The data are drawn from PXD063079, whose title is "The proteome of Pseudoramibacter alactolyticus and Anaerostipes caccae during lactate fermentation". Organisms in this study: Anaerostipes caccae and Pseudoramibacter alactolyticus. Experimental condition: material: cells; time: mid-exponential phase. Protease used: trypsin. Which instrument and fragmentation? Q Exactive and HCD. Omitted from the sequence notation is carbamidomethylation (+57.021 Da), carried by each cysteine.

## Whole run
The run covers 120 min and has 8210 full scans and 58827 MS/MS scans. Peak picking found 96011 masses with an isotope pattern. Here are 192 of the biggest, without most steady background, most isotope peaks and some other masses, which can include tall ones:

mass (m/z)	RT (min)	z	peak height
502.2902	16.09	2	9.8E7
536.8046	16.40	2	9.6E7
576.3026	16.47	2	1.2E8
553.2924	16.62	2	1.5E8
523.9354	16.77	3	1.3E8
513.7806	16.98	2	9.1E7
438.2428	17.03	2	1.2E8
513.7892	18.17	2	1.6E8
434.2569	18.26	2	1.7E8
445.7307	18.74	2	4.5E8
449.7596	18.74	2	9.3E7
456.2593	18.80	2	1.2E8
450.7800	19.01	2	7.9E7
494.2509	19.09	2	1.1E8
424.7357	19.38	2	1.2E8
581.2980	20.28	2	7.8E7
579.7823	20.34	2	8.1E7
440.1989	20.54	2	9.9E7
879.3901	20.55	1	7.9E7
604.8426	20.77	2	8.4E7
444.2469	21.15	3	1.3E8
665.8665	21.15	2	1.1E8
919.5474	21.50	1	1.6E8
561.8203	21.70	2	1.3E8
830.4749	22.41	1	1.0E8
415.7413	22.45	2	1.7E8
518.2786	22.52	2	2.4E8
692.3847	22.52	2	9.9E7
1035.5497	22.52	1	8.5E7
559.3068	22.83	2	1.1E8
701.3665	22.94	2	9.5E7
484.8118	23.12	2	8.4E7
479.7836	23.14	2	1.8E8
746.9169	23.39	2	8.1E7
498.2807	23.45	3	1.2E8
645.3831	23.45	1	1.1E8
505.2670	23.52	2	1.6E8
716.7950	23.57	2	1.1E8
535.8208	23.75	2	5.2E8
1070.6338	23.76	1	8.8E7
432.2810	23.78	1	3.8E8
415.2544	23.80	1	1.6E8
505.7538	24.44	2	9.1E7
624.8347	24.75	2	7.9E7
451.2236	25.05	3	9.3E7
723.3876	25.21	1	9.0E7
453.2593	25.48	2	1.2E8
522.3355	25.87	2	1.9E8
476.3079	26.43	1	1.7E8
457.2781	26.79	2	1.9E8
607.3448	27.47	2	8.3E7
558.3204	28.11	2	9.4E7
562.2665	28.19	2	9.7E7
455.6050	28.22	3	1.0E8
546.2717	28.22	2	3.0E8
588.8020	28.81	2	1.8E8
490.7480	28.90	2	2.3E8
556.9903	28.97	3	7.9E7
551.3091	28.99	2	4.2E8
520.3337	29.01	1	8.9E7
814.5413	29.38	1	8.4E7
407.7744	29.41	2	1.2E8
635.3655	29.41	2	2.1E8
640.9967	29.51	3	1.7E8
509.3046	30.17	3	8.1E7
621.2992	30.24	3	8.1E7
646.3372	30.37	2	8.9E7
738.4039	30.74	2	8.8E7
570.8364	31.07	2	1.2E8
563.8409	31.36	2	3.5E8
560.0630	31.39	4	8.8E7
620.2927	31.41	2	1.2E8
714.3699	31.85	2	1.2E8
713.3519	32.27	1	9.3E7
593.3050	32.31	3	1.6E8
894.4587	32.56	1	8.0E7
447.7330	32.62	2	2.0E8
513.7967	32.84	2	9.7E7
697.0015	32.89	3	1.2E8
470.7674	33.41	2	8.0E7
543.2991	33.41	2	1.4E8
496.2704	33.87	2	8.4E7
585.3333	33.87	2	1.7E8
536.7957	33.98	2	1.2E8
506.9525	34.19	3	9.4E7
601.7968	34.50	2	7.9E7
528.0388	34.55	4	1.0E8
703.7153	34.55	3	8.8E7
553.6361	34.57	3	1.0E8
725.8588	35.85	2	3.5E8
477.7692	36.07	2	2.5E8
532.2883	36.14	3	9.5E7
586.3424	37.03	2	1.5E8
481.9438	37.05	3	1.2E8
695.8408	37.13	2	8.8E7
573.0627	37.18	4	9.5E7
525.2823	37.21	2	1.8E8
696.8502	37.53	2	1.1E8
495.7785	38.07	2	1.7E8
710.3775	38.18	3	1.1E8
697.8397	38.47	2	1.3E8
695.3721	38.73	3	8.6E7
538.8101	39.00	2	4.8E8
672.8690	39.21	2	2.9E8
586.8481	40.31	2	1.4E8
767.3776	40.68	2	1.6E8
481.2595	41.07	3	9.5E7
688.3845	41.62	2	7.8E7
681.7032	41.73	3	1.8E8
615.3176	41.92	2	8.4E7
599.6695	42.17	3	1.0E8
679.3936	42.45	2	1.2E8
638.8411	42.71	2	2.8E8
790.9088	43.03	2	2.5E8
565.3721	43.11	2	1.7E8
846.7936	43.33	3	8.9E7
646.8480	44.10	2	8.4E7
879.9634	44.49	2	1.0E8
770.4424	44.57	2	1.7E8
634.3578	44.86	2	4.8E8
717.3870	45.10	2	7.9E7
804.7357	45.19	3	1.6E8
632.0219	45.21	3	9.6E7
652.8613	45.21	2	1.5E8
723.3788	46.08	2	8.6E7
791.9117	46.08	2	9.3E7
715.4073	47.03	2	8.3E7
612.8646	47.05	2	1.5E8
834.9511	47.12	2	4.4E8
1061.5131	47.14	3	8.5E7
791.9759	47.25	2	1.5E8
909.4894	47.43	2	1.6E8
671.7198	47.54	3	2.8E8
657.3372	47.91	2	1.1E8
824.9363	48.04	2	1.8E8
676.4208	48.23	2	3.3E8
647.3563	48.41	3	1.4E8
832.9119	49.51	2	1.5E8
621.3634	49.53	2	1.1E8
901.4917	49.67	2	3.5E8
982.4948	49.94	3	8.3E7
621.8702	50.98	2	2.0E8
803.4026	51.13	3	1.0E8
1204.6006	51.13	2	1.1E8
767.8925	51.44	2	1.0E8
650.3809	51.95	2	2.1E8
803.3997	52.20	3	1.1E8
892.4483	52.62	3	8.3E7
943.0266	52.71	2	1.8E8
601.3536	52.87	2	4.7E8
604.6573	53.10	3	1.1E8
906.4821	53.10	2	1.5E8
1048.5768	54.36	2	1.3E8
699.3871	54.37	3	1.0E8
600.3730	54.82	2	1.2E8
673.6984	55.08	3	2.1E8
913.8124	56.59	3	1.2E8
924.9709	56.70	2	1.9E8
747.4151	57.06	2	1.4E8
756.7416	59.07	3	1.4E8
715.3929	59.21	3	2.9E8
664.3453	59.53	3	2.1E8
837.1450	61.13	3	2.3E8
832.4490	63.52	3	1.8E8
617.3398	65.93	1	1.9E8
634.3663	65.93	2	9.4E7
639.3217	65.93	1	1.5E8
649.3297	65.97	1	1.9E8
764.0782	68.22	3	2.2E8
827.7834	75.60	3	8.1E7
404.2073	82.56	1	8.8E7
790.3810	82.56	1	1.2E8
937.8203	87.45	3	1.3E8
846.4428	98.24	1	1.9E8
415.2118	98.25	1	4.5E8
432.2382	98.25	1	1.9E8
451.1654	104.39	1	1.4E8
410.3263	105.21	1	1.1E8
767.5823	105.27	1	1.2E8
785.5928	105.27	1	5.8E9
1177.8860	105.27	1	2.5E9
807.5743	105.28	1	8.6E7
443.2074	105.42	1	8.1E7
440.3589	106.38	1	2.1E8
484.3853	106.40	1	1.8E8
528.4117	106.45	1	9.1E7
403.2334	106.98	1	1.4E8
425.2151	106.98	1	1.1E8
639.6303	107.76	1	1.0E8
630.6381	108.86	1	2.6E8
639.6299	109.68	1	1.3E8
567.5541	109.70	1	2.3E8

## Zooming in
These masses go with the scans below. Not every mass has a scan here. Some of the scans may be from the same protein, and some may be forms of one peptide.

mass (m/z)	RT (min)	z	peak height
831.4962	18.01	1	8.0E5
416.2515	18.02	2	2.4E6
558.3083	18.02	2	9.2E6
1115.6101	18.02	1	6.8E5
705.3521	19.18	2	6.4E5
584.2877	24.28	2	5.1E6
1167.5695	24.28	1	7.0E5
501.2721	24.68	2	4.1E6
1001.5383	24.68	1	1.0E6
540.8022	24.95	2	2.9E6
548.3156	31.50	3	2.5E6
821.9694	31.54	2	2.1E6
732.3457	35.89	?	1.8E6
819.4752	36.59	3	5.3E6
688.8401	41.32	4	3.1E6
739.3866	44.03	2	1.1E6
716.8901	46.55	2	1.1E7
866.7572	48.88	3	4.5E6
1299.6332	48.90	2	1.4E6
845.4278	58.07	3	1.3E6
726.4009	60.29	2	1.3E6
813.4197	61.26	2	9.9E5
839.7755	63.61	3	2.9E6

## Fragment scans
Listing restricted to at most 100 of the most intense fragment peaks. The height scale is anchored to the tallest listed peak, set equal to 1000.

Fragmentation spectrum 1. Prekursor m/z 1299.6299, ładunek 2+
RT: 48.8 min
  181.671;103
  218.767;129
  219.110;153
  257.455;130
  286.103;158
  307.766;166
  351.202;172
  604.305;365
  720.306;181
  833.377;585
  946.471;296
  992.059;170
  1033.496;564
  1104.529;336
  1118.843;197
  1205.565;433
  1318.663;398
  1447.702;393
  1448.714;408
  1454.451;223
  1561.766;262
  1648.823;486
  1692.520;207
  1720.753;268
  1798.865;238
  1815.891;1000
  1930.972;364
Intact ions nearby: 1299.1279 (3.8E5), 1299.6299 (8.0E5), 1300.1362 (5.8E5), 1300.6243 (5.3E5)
Interpretation: AFFSNTNPASLELTASINDNSNAAK via the M+1 peak
Estimated confidence: fair
Protein: Repeat protein (ANACAC_01693, B0MDQ0, Anaerostipes caccae), if the peptide is right
Fragment annotation:
604.305  y(6)+
833.377  y(8)+
946.471  y(9)+
1033.496  y(10)+
1104.529  y(11)+
1205.565  y(12)+
1318.663  y(13)+
1447.702  y(14)+
1815.891  y(18)+
219.110  b(2)+
1798.865  y(18)-NH3+
1448.714  y(14)+ M+1

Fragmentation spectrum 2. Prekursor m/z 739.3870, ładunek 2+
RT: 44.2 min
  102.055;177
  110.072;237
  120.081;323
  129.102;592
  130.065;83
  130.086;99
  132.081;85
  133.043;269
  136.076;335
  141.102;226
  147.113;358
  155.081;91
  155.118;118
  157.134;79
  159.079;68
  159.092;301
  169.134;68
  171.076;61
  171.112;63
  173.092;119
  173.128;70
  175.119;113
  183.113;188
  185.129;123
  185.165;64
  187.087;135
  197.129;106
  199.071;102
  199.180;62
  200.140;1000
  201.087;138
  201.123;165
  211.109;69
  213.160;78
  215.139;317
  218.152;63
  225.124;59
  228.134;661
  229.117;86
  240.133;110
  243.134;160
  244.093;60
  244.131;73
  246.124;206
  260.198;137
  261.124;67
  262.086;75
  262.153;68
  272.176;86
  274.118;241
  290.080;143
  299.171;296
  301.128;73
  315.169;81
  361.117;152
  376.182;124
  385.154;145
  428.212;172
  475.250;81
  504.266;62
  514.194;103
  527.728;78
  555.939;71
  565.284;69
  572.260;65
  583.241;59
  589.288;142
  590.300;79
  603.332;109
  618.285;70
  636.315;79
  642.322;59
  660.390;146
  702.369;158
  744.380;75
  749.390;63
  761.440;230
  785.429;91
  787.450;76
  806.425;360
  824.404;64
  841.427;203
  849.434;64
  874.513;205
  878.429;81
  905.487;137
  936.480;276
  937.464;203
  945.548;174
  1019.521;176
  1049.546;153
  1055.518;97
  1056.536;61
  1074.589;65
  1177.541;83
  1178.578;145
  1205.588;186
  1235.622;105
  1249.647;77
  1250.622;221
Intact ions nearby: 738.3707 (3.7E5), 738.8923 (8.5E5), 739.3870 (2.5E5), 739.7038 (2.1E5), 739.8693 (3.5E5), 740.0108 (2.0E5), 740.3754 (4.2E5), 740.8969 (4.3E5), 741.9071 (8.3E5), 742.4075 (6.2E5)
Interpretation: NLAEISFINVNDK via the M+1 peak
Estimated confidence: good
Protein: Carbamoyl phosphate synthase small chain (carA, B0M8Z6, Anaerostipes caccae)
Fragment annotation:
147.113  y(1)+
376.182  y(3)+
475.250  y(4)+
589.288  y(5)+
702.369  y(6)+
849.434  y(7)+
936.480  y(8)+
1049.546  y(9)+
1249.647  y(11)+
228.134  b(2)+
299.171  b(3)+
428.212  b(4)+
129.102  y(1)-H2O+
130.086  y(1)-NH3+
244.131  y(2)-H2O+
572.260  y(5)-NH3+
211.109  b(2)-NH3+
200.140  a(2)+
102.055  Imm-E
120.081  Imm-F

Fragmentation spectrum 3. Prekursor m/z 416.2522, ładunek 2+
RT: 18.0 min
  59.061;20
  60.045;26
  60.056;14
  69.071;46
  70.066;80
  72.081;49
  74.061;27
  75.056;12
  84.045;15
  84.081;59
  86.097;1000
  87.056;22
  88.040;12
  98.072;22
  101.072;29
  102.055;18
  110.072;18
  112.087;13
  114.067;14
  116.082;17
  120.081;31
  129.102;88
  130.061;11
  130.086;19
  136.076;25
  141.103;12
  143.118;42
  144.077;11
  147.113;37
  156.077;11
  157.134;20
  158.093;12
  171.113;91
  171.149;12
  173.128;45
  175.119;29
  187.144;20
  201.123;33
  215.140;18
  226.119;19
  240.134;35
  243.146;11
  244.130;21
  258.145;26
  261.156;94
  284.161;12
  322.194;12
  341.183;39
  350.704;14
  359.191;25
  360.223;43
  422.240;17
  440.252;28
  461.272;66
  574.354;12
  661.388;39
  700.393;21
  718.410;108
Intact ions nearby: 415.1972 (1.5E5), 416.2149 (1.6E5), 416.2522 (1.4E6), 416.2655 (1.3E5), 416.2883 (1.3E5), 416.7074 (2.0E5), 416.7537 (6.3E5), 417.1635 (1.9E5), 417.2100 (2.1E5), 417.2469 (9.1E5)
Interpretation: IGSITVNK
Estimated confidence: firm
Protein: Repeat protein (ANACAC_01693, B0MDQ0, Anaerostipes caccae)
Fragment annotation:
147.113  y(1)+
261.156  y(2)+
360.223  y(3)+
461.272  y(4)+
574.354  y(5)+
661.388  y(6)+
718.410  y(7)+
171.113  b(2)+
258.145  b(3)+
129.102  y(1)-H2O+
130.086  y(1)-NH3+
243.146  y(2)-H2O+
244.130  y(2)-NH3+
322.194  y(6)-H2O++
700.393  y(7)-H2O+
350.704  y(7)-H2O++
240.134  b(3)-H2O+
143.118  a(2)+
173.128  internal SI-CO
187.144  internal IT-CO
201.123  internal SI
215.140  internal IT
359.191  internal GSIT
60.045  Imm-S
72.081  Imm-V
74.061  Imm-T
84.081  Imm-K-NH3
86.097  Imm-L/I
87.056  Imm-N

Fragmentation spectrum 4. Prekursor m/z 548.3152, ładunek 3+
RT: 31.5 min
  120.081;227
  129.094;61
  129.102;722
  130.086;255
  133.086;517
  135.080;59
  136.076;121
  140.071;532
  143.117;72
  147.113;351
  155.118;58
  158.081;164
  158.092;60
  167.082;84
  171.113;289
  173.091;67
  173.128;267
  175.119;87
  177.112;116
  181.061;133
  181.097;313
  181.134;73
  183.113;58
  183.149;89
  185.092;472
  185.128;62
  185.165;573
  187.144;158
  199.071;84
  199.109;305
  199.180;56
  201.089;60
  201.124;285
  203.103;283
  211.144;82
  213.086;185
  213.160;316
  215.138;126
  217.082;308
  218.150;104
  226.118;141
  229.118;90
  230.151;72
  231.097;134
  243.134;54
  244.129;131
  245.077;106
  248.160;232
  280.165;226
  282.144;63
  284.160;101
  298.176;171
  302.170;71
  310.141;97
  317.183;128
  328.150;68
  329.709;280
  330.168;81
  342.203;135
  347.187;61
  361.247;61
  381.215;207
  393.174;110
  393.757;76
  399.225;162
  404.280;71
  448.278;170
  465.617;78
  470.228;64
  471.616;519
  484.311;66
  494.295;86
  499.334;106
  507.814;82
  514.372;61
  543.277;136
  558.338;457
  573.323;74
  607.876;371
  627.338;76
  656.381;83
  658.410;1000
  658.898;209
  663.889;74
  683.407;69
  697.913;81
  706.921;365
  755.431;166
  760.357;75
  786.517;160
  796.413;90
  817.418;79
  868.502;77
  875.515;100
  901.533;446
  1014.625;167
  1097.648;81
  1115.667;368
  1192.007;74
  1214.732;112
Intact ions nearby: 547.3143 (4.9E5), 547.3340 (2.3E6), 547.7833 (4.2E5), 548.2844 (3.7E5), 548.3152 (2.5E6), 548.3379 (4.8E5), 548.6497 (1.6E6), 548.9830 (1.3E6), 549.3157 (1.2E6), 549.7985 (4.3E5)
Interpretation: ETPTVTIDKPISLTK
Estimated confidence: firm
Protein: Repeat protein (ANACAC_01693, B0MDQ0, Anaerostipes caccae)
Fragment annotation:
147.113  y(1)+
248.160  y(2)+
361.247  y(3)+
448.278  y(4)+
658.410  y(6)+
329.709  y(6)++
786.517  y(7)+
393.757  y(7)++
901.533  y(8)+
1014.625  y(9)+
507.814  y(9)++
1115.667  y(10)+
558.338  y(10)++
1214.732  y(11)+
607.876  y(11)++
706.921  y(13)++
471.616  y(13)+++
231.097  b(2)+
328.150  b(3)+
129.102  y(1)-H2O+
130.086  y(1)-NH3+
230.151  y(2)-H2O+
1097.648  y(10)-H2O+
697.913  y(13)-H2O++
213.086  b(2)-H2O+
310.141  b(3)-H2O+
203.103  a(2)+
280.165  internal PTV-H2O
284.160  internal TVT-H2O
298.176  internal PTV
302.170  internal TVT
330.168  internal TID
399.225  internal TPTV
627.338  internal PTVTID

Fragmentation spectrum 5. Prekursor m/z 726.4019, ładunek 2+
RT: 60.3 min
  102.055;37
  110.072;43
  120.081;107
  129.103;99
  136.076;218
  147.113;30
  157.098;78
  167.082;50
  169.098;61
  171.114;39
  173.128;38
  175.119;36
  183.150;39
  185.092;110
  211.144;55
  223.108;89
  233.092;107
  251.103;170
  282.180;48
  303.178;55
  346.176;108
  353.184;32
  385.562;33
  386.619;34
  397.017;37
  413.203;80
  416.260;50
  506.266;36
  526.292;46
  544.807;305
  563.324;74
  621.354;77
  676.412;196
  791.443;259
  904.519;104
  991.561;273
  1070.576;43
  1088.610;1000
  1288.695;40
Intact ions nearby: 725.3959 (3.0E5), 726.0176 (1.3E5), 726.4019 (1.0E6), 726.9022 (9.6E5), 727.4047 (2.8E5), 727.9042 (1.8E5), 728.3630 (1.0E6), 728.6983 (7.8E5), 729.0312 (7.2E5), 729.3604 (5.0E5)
Interpretation: YSIPSIDLFLAGR
Estimated confidence: firm
Protein: HAD hydrolase, family IA, variant 1 (ANACAC_01525, B0MD82, Anaerostipes caccae)
Fragment annotation:
175.119  y(1)+
303.178  y(3)+
416.260  y(4)+
563.324  y(5)+
676.412  y(6)+
791.443  y(7)+
904.519  y(8)+
991.561  y(9)+
1088.610  y(10)+
544.807  y(10)++
251.103  b(2)+
233.092  b(2)-H2O+
346.176  b(3)-H2O+
223.108  a(2)+
157.098  internal PS-CO
167.082  internal PS-H2O
183.150  internal IP-CO
185.092  internal PS
211.144  internal IP
413.203  internal PSID
120.081  Imm-F
136.076  Imm-Y

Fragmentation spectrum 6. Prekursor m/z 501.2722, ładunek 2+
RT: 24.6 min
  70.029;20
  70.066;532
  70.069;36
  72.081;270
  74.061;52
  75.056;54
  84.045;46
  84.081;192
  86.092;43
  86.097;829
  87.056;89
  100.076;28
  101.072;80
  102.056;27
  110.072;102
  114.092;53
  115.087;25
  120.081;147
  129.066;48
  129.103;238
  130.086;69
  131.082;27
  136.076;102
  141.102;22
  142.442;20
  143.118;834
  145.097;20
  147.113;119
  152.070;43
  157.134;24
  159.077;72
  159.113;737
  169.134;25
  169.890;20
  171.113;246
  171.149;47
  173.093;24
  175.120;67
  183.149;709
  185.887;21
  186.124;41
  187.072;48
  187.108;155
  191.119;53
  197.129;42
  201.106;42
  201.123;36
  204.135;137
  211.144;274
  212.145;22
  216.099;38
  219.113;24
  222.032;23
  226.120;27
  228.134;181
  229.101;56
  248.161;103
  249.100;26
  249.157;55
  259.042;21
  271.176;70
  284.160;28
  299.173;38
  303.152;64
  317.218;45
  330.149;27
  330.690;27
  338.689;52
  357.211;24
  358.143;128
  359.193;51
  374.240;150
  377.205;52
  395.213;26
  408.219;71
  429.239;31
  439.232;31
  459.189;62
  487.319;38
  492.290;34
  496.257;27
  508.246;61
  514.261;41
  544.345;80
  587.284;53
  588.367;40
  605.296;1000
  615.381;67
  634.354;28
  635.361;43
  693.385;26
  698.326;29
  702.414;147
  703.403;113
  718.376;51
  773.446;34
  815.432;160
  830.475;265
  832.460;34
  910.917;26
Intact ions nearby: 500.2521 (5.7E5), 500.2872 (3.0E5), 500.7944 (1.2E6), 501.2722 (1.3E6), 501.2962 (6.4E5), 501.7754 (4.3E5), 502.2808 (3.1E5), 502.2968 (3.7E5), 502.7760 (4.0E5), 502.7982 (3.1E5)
Interpretation: SVPIPMETK
Estimated confidence: firm
Protein: Repeat protein (ANACAC_01693, B0MDQ0, Anaerostipes caccae)
Fragment annotation:
147.113  y(1)+
248.161  y(2)+
377.205  y(3)+
508.246  y(4)+
605.296  y(5)+
303.152  y(5)++
718.376  y(6)+
815.432  y(7)+
408.219  y(7)++
187.108  b(2)+
284.160  b(3)+
129.103  y(1)-H2O+
130.086  y(1)-NH3+
359.193  y(3)-H2O+
587.284  y(5)-H2O+
159.113  a(2)+
169.134  internal VP-CO
183.149  internal PI-CO
197.129  internal VP
201.106  internal PM-CO
211.144  internal PI
229.101  internal PM
358.143  internal PME
459.189  internal PMET
70.066  Imm-P
72.081  Imm-V
74.061  Imm-T
84.045  Imm-E-H2O
84.081  Imm-K-NH3
86.097  Imm-L/I
102.056  Imm-E
Probably co-isolated: GIGASAGIGIGK/2 at m/z 500.79, with b(2)+ 171.113, y(2)+ 204.135, b(3)+ 228.134, b(4)+ 299.173, y(3)+ 317.218, y(4)+ 374.240, b(7)+ 514.261, y(6)+ 544.345, y(7)+ 615.381, y(8)+ 702.414, y(9)+ 773.446, y(10)+ 830.475

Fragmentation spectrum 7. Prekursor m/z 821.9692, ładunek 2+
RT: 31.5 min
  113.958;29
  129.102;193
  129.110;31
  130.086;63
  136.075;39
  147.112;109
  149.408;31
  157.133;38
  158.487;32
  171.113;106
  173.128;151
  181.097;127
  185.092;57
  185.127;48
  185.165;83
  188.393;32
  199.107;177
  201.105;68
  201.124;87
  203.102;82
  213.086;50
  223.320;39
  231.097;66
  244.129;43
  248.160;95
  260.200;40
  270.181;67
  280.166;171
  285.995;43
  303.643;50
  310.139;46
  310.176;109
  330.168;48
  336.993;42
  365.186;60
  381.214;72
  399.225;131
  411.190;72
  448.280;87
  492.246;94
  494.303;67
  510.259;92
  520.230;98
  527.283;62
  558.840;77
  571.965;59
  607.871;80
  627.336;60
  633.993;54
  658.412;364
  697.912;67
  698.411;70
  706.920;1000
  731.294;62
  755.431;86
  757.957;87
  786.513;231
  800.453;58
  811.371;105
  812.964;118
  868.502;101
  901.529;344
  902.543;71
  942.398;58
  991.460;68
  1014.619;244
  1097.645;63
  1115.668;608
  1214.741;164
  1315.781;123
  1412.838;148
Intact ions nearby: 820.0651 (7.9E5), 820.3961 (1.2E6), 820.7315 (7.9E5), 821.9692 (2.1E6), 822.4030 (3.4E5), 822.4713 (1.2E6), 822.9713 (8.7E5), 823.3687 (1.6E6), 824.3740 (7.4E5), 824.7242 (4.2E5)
Same neutral mass as scan 4, in a different charge state and at about the same time. The peaks in common include that scan's y(6)+, y(7)+, y(8)+, y(9)+, y(10)+, y(11)+, y(11)++ and y(13)++.
Interpretation: ETPTVTIDKPISLTK
Estimated confidence: firm
Protein: Repeat protein (ANACAC_01693, B0MDQ0, Anaerostipes caccae)
Fragment annotation:
147.112  y(1)+
248.160  y(2)+
448.280  y(4)+
658.412  y(6)+
786.513  y(7)+
901.529  y(8)+
1014.619  y(9)+
1115.668  y(10)+
1214.741  y(11)+
607.871  y(11)++
1315.781  y(12)+
1412.838  y(13)+
706.920  y(13)++
231.097  b(2)+
129.102  y(1)-H2O+
130.086  y(1)-NH3+
1097.645  y(10)-H2O+
697.912  y(13)-H2O++
698.411  y(13)-NH3++
213.086  b(2)-H2O+
310.139  b(3)-H2O+
411.190  b(4)-H2O+
510.259  b(5)-H2O+
203.102  a(2)+
812.964  p-H2O++
171.113  internal TP-CO
173.128  internal TV-CO
181.097  internal TP-H2O
199.107  internal TP
201.124  internal TV
244.129  internal DK
330.168  internal TID
399.225  internal TPTV
627.336  internal PTVTID

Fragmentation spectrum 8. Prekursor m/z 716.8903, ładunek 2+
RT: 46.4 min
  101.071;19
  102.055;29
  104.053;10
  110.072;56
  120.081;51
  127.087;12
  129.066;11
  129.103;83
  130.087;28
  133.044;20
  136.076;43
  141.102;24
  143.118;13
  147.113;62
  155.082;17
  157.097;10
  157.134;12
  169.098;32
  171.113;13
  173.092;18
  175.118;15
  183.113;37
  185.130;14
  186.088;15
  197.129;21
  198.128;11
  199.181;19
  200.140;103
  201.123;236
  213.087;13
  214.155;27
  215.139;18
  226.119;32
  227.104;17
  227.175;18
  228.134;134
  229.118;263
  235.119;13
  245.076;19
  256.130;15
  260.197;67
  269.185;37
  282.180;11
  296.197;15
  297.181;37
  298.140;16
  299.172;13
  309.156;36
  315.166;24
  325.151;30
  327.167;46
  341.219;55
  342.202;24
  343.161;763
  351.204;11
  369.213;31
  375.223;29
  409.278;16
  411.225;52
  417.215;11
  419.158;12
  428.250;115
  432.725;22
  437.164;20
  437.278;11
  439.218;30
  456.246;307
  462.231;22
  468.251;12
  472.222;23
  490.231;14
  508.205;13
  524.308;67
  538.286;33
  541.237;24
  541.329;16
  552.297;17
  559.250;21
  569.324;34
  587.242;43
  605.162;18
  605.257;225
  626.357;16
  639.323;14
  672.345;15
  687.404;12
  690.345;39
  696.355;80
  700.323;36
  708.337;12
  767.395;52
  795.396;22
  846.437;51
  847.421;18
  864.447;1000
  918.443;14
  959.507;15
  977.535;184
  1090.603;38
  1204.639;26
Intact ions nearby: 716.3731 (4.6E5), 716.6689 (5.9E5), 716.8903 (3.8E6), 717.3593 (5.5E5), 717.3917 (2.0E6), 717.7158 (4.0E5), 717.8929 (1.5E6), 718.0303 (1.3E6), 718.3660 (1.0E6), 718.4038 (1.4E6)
Interpretation: DLNLLPAGTYDIK
Estimated confidence: firm
Protein: Repeat protein (ANACAC_01693, B0MDQ0, Anaerostipes caccae)
Fragment annotation:
147.113  y(1)+
260.197  y(2)+
375.223  y(3)+
538.286  y(4)+
639.323  y(5)+
696.355  y(6)+
767.395  y(7)+
864.447  y(8)+
432.725  y(8)++
977.535  y(9)+
1090.603  y(10)+
1204.639  y(11)+
229.118  b(2)+
343.161  b(3)+
456.246  b(4)+
569.324  b(5)+
129.103  y(1)-H2O+
130.087  y(1)-NH3+
846.437  y(8)-H2O+
847.421  y(8)-NH3+
959.507  y(9)-H2O+
325.151  b(3)-H2O+
439.218  b(4)-NH3+
552.297  b(5)-NH3+
201.123  a(2)+
315.166  a(3)+
428.250  a(4)+
101.071  internal AG-CO
129.066  internal AG
141.102  internal PA-CO
169.098  internal PA
199.181  internal LL-CO
200.140  internal LN-CO
226.119  internal PAG
227.175  internal LL
228.134  internal LN
282.180  internal LPA
327.167  internal PAGT
341.219  internal LNL
437.164  internal GTYD
490.231  internal PAGTY
605.257  internal PAGTYD
136.076  Imm-Y

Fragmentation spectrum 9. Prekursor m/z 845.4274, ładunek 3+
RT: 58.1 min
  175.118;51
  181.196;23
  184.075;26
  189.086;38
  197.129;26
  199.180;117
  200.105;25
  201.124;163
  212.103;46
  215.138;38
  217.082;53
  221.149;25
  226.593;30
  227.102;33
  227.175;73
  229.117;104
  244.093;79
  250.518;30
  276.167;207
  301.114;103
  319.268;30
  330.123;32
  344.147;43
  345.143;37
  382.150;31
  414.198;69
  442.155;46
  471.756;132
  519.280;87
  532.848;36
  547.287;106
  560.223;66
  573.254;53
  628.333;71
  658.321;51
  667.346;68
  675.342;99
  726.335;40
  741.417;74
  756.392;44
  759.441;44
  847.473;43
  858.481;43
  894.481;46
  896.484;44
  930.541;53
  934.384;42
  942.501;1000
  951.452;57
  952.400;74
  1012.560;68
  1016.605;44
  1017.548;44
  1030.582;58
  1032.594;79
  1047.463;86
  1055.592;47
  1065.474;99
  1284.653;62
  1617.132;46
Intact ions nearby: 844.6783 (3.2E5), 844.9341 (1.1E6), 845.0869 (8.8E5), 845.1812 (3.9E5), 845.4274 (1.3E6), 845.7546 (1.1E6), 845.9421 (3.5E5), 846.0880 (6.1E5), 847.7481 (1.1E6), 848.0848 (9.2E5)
Interpretation: SEQDLESYLIANDIPGIQGVDTR via the M+1 peak
Estimated confidence: good
Protein: Carbamoyl phosphate synthase small chain (carA, B0M8Z6, Anaerostipes caccae)
Fragment annotation:
175.118  y(1)+
276.167  y(2)+
547.287  y(5)+
675.342  y(6)+
942.501  y(9)+
471.756  y(9)++
1055.592  y(10)+
1284.653  y(12)+
217.082  b(2)+
345.143  b(3)+
573.254  b(5)+
952.400  b(8)+
1065.474  b(9)+
658.321  y(6)-NH3+
442.155  b(4)-H2O+
934.384  b(8)-H2O+
1047.463  b(9)-H2O+
189.086  a(2)+
199.180  internal LI-CO
201.124  internal DL-CO
227.175  internal LI
229.117  internal DL
244.093  internal QD
301.114  internal AND
414.198  internal IAND

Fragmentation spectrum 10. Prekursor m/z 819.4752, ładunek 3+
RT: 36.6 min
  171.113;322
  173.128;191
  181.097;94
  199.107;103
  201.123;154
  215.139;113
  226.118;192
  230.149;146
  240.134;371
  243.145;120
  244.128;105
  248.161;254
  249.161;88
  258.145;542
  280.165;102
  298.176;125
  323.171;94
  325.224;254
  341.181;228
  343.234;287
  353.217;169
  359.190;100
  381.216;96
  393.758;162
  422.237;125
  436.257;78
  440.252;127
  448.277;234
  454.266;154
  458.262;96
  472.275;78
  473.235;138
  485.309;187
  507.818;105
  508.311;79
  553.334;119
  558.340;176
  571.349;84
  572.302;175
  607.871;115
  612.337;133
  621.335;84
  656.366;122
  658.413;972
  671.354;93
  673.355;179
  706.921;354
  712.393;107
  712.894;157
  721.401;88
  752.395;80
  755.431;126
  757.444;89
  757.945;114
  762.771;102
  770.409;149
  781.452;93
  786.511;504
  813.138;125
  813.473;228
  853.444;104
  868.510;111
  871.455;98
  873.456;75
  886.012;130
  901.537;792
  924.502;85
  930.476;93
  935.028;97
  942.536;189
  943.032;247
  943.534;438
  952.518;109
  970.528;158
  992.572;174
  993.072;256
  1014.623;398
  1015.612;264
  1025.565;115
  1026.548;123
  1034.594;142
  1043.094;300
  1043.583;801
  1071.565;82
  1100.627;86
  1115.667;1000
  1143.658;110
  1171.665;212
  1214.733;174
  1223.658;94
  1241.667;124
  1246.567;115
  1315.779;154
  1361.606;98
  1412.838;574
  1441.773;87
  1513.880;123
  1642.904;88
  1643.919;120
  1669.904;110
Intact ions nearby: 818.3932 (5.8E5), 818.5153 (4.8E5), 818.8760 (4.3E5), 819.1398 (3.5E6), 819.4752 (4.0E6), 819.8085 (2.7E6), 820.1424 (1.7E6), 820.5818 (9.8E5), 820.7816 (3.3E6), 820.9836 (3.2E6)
Interpretation: IGSITVNKETPTVTIDKPISLTK via the M+1 peak
Estimated confidence: firm
Protein: Repeat protein (ANACAC_01693, B0MDQ0, Anaerostipes caccae)
Fragment annotation:
248.161  y(2)+
448.277  y(4)+
658.413  y(6)+
786.511  y(7)+
393.758  y(7)++
901.537  y(8)+
1014.623  y(9)+
507.818  y(9)++
1115.667  y(10)+
558.340  y(10)++
1214.733  y(11)+
607.871  y(11)++
1315.779  y(12)+
1412.838  y(13)+
706.921  y(13)++
1513.880  y(14)+
757.444  y(14)++
1642.904  y(15)+
886.012  y(16)++
943.032  y(17)++
992.572  y(18)++
1043.094  y(19)++
1171.665  y(22)++
171.113  b(2)+
258.145  b(3)+
472.275  b(5)+
571.349  b(6)+
813.473  b(8)+
942.536  b(9)+
1043.583  b(10)+
1241.667  b(12)+
621.335  b(12)++
1441.773  b(14)+
721.401  b(14)++
1669.904  b(16)+
343.234  y(3)-H2O+
1034.594  y(19)-NH3++
240.134  b(3)-H2O+
353.217  b(4)-H2O+
454.266  b(5)-H2O+
553.334  b(6)-H2O+
924.502  b(9)-H2O+
1025.565  b(10)-H2O+
1026.548  b(10)-NH3+
1223.658  b(12)-H2O+
612.337  b(12)-H2O++
712.393  b(14)-H2O++
712.894  b(14)-NH3++
230.149  a(3)+
813.138  p-H2O+++
173.128  internal SI-CO
181.097  internal TP-H2O
199.107  internal TP
201.123  internal SI
215.139  internal IT
243.145  internal NK
244.128  internal DK
280.165  internal PTV-H2O
298.176  internal PTV
341.181  internal DKP
359.190  internal KET
458.262  internal TIDK
473.235  internal NKET
757.945  y(14)++ M+1
943.534  y(17)++ M+1
993.072  y(18)++ M+1
1643.919  y(15)+ M+1

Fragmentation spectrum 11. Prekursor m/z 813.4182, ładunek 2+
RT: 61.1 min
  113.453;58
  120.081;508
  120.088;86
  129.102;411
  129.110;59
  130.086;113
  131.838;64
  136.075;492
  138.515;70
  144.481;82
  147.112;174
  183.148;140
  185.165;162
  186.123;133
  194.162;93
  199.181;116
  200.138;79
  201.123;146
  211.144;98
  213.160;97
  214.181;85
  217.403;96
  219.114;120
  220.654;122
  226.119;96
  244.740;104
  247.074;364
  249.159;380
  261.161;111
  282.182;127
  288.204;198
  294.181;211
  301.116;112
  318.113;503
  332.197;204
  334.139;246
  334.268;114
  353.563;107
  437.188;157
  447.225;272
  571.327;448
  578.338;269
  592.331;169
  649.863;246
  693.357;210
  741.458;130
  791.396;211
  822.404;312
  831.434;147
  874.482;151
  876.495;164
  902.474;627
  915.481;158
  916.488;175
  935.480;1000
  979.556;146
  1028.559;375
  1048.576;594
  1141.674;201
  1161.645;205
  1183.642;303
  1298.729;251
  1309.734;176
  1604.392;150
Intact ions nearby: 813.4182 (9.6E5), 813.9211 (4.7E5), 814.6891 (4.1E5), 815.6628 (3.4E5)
Interpretation: MDAFLILEDGQVFK
Estimated confidence: firm
Protein: Carbamoyl phosphate synthase small chain (carA, B0M8Z6, Anaerostipes caccae)
Fragment annotation:
147.112  y(1)+
294.181  y(2)+
578.338  y(5)+
693.357  y(6)+
822.404  y(7)+
935.480  y(8)+
1048.576  y(9)+
1161.645  y(10)+
247.074  b(2)+
318.113  b(3)+
129.102  y(1)-H2O+
130.086  y(1)-NH3+
915.481  b(8)-H2O+
301.116  internal DGQ
332.197  internal AFL
334.139  internal DAF
447.225  internal DAFL
120.081  Imm-F
916.488  b(8)-H2O+ M+1

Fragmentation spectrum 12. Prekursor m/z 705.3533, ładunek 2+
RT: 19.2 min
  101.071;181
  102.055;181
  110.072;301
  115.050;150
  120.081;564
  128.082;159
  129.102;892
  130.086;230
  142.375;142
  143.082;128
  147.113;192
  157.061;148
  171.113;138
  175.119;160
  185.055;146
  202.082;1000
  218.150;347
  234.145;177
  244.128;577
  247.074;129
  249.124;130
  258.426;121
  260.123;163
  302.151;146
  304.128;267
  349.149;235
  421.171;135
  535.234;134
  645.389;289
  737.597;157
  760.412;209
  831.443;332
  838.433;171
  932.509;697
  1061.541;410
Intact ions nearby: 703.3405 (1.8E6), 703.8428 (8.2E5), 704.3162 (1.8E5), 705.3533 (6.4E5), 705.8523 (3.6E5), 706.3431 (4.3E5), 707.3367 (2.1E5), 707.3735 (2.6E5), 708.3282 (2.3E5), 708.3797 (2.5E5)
Interpretation: SNFETADGELKAK
Estimated confidence: firm
Protein: Repeat protein (ANACAC_01693, B0MDQ0, Anaerostipes caccae)
Fragment annotation:
147.113  y(1)+
218.150  y(2)+
645.389  y(6)+
760.412  y(7)+
831.443  y(8)+
932.509  y(9)+
1061.541  y(10)+
202.082  b(2)+
349.149  b(3)+
129.102  y(1)-H2O+
130.086  y(1)-NH3+
185.055  b(2)-NH3+
102.055  Imm-E
120.081  Imm-F

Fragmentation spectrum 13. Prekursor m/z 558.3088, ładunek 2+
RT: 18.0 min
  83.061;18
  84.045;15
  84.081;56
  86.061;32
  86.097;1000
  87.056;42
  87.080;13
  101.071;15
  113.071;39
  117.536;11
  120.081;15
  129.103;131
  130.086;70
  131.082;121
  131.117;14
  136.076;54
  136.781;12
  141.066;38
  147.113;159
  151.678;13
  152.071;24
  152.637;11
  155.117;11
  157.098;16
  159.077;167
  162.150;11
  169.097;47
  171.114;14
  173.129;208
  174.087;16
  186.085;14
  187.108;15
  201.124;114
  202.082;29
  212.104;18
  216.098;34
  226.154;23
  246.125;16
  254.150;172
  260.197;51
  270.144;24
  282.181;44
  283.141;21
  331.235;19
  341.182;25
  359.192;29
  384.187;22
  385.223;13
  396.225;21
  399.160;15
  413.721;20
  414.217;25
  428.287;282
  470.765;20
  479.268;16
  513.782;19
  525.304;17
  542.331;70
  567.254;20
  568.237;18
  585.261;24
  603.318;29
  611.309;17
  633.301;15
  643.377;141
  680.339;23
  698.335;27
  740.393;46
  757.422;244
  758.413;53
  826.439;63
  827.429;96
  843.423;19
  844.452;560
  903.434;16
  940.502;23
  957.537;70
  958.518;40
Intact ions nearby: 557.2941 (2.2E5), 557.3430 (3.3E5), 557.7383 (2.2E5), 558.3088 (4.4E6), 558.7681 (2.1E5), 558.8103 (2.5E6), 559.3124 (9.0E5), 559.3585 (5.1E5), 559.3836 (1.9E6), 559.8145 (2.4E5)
Interpretation: ASLSNTNPAIK
Estimated confidence: firm
Protein: Repeat protein (ANACAC_01693, B0MDQ0, Anaerostipes caccae)
Fragment annotation:
147.113  y(1)+
260.197  y(2)+
331.235  y(3)+
428.287  y(4)+
542.331  y(5)+
643.377  y(6)+
757.422  y(7)+
844.452  y(8)+
957.537  y(9)+
479.268  y(9)++
159.077  b(2)+
359.192  b(4)+
129.103  y(1)-H2O+
130.086  y(1)-NH3+
525.304  y(5)-NH3+
740.393  y(7)-NH3+
826.439  y(8)-H2O+
827.429  y(8)-NH3+
413.721  y(8)-H2O++
414.217  y(8)-NH3++
940.502  y(9)-NH3+
513.782  y(10)-H2O++
141.066  b(2)-H2O+
254.150  b(3)-H2O+
341.182  b(4)-H2O+
131.082  a(2)+
169.097  internal PA
173.129  internal SL-CO
174.087  internal SN-CO
201.124  internal SL
202.082  internal SN
212.104  internal NP
216.098  internal NT
282.181  internal PAI
283.141  internal NPA
384.187  internal TNPA
396.225  internal NPAI
84.081  Imm-K-NH3
86.097  Imm-L/I
87.056  Imm-N

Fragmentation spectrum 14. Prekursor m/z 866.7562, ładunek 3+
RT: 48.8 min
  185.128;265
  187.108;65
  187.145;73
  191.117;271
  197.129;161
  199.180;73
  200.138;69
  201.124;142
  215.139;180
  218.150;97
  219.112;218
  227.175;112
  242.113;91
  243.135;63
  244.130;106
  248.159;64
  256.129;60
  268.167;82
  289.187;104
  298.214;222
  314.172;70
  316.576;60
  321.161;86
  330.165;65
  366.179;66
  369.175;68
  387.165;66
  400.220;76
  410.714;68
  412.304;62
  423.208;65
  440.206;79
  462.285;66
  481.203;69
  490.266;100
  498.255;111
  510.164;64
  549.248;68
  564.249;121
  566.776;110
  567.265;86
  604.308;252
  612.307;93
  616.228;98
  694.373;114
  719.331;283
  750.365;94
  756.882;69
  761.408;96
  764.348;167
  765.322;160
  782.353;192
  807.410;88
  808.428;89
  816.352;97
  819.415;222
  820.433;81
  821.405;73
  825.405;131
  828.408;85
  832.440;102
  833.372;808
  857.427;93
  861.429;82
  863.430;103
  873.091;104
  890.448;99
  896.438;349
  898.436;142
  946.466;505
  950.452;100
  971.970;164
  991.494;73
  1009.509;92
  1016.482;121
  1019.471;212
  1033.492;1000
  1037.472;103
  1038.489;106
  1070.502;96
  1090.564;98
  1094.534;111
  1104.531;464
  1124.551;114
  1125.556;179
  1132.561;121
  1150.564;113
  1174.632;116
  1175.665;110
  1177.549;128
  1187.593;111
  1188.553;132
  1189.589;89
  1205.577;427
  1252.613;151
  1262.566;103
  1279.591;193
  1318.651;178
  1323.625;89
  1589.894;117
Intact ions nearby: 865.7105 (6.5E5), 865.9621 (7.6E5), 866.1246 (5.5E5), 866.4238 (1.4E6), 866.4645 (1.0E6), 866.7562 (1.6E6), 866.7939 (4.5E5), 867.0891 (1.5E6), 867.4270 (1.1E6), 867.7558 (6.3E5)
Interpretation: AFFSNTNPASLELTASINDNSNAAK via the M+1 peak
Estimated confidence: firm
Protein: Repeat protein (ANACAC_01693, B0MDQ0, Anaerostipes caccae)
Fragment annotation:
218.150  y(2)+
289.187  y(3)+
490.266  y(5)+
604.308  y(6)+
719.331  y(7)+
833.372  y(8)+
946.466  y(9)+
1033.492  y(10)+
1104.531  y(11)+
1205.577  y(12)+
1318.651  y(13)+
219.112  b(2)+
366.179  b(3)+
567.265  b(5)+
782.353  b(7)+
950.452  b(9)+
1037.472  b(10)+
1150.564  b(11)+
1279.591  b(12)+
200.138  y(2)-H2O+
201.124  y(2)-NH3+
816.352  y(8)-NH3+
1016.482  y(10)-NH3+
1188.553  y(12)-NH3+
549.248  b(5)-H2O+
764.348  b(7)-H2O+
765.322  b(7)-NH3+
1019.471  b(10)-H2O+
1132.561  b(11)-H2O+
1262.566  b(12)-NH3+
191.117  a(2)+
187.145  internal LT-CO
197.129  internal LT-H2O
215.139  internal LT
243.135  internal LE
256.129  internal PAS
330.165  internal SLE
387.165  internal NSNA
498.255  internal PASLE

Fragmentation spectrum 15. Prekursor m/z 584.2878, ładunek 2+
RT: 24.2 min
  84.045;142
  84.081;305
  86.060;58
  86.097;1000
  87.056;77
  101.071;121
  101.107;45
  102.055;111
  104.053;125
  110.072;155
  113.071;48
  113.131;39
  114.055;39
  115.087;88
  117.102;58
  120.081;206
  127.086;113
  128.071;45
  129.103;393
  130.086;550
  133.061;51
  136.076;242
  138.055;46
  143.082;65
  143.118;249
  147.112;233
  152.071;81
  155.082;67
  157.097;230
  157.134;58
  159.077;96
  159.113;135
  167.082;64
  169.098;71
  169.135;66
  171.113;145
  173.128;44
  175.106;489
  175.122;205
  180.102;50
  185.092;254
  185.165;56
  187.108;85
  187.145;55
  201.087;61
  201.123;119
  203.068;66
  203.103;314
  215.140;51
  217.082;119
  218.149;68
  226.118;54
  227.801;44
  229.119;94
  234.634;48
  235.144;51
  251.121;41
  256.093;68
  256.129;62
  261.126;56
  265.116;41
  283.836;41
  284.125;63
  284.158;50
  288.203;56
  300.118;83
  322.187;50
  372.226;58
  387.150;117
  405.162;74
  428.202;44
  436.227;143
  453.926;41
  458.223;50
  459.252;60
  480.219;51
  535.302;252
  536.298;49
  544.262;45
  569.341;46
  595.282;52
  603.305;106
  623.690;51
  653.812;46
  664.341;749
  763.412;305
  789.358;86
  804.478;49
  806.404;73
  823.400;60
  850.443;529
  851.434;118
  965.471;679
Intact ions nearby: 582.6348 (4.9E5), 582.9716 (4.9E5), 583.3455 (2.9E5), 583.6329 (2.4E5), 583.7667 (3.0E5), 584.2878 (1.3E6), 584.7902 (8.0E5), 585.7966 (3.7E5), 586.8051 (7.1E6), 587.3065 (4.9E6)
Interpretation: TTDSVEVNFR
Estimated confidence: firm
Protein: Repeat protein (ANACAC_01693, B0MDQ0, Anaerostipes caccae)
Fragment annotation:
175.122  y(1)+
322.187  y(2)+
436.227  y(3)+
535.302  y(4)+
664.341  y(5)+
763.412  y(6)+
850.443  y(7)+
965.471  y(8)+
203.103  b(2)+
405.162  b(4)+
185.092  b(2)-H2O+
300.118  b(3)-H2O+
387.150  b(4)-H2O+
175.106  a(2)+
84.045  Imm-E-H2O
87.056  Imm-N
102.055  Imm-E
120.081  Imm-F

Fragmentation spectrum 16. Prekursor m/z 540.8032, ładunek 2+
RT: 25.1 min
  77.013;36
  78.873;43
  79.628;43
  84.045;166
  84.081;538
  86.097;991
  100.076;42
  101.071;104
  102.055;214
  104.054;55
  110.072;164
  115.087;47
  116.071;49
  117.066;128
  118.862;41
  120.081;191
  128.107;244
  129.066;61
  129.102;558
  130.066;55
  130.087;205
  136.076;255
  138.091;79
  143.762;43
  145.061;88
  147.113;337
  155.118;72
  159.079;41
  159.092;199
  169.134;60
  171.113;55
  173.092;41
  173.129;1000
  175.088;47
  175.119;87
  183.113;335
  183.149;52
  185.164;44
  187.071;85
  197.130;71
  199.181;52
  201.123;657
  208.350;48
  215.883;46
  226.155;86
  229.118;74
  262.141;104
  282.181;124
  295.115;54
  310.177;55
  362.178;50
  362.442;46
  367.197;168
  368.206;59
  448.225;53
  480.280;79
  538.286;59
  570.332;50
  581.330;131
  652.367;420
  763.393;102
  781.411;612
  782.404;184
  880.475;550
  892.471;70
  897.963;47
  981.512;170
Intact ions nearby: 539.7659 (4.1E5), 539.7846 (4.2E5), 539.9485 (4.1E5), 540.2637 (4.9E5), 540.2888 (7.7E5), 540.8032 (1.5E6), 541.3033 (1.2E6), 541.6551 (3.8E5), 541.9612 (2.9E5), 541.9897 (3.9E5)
Interpretation: VTVEATIGYK
Estimated confidence: firm
Protein: Repeat protein (ANACAC_01693, B0MDQ0, Anaerostipes caccae)
Fragment annotation:
147.113  y(1)+
310.177  y(2)+
367.197  y(3)+
480.280  y(4)+
581.330  y(5)+
652.367  y(6)+
781.411  y(7)+
880.475  y(8)+
201.123  b(2)+
129.102  y(1)-H2O+
130.087  y(1)-NH3+
763.393  y(7)-H2O+
183.113  b(2)-H2O+
282.181  b(3)-H2O+
173.129  a(2)+
171.113  internal IG
173.092  internal AT
229.118  internal VE
84.045  Imm-E-H2O
84.081  Imm-K-NH3
86.097  Imm-L/I
102.055  Imm-E
136.076  Imm-Y

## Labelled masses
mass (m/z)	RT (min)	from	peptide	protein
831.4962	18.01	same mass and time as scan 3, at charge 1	IGSITVNK	Repeat protein (B0MDQ0)
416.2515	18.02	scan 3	IGSITVNK	Repeat protein (B0MDQ0)
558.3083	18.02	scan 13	ASLSNTNPAIK	Repeat protein (B0MDQ0)
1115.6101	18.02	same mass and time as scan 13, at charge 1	ASLSNTNPAIK	Repeat protein (B0MDQ0)
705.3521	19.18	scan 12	SNFETADGELKAK	Repeat protein (B0MDQ0)
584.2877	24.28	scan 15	TTDSVEVNFR	Repeat protein (B0MDQ0)
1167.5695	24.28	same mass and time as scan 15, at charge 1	TTDSVEVNFR	Repeat protein (B0MDQ0)
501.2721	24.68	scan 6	SVPIPMETK	Repeat protein (B0MDQ0)
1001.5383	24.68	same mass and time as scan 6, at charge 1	SVPIPMETK	Repeat protein (B0MDQ0)
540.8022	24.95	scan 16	VTVEATIGYK	Repeat protein (B0MDQ0)
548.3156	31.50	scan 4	ETPTVTIDKPISLTK	Repeat protein (B0MDQ0)
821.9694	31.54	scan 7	ETPTVTIDKPISLTK	Repeat protein (B0MDQ0)
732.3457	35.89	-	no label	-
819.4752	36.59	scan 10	IGSITVNKETPTVTIDKPISLTK via the M+1 peak	Repeat protein (B0MDQ0)
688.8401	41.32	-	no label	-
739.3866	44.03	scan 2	NLAEISFINVNDK via the M+1 peak	carA
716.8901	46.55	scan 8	DLNLLPAGTYDIK	Repeat protein (B0MDQ0)
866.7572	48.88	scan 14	AFFSNTNPASLELTASINDNSNAAK via the M+1 peak	Repeat protein (B0MDQ0)
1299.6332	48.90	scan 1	AFFSNTNPASLELTASINDNSNAAK via the M+1 peak (uncertain)	Repeat protein (B0MDQ0), if the peptide is right
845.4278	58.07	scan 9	SEQDLESYLIANDIPGIQGVDTR via the M+1 peak	carA
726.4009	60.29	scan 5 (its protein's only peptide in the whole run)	YSIPSIDLFLAGR	HAD hydrolase, family IA, variant 1 (B0MD82) (rests on one peptide)
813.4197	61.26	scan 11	MDAFLILEDGQVFK	carA
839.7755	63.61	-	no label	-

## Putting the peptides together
- Scans 2, 9 and 11: 3 peptides of Carbamoyl phosphate synthase small chain (carA, B0M8Z6, Anaerostipes caccae). These scans cover residues 1-14, 92-114 and 302-314 of its 359 residues.
- Scans 3, 4, 6, 7, 8, 10, 12, 13, 14, 15 and 16: 10 peptides of Repeat protein (ANACAC_01693, B0MDQ0, Anaerostipes caccae). These scans cover residues 72-92, 102-120, 125-137, 153-175, 178-190 and 194-218 of its 542 residues. Scan 1 may belong here too.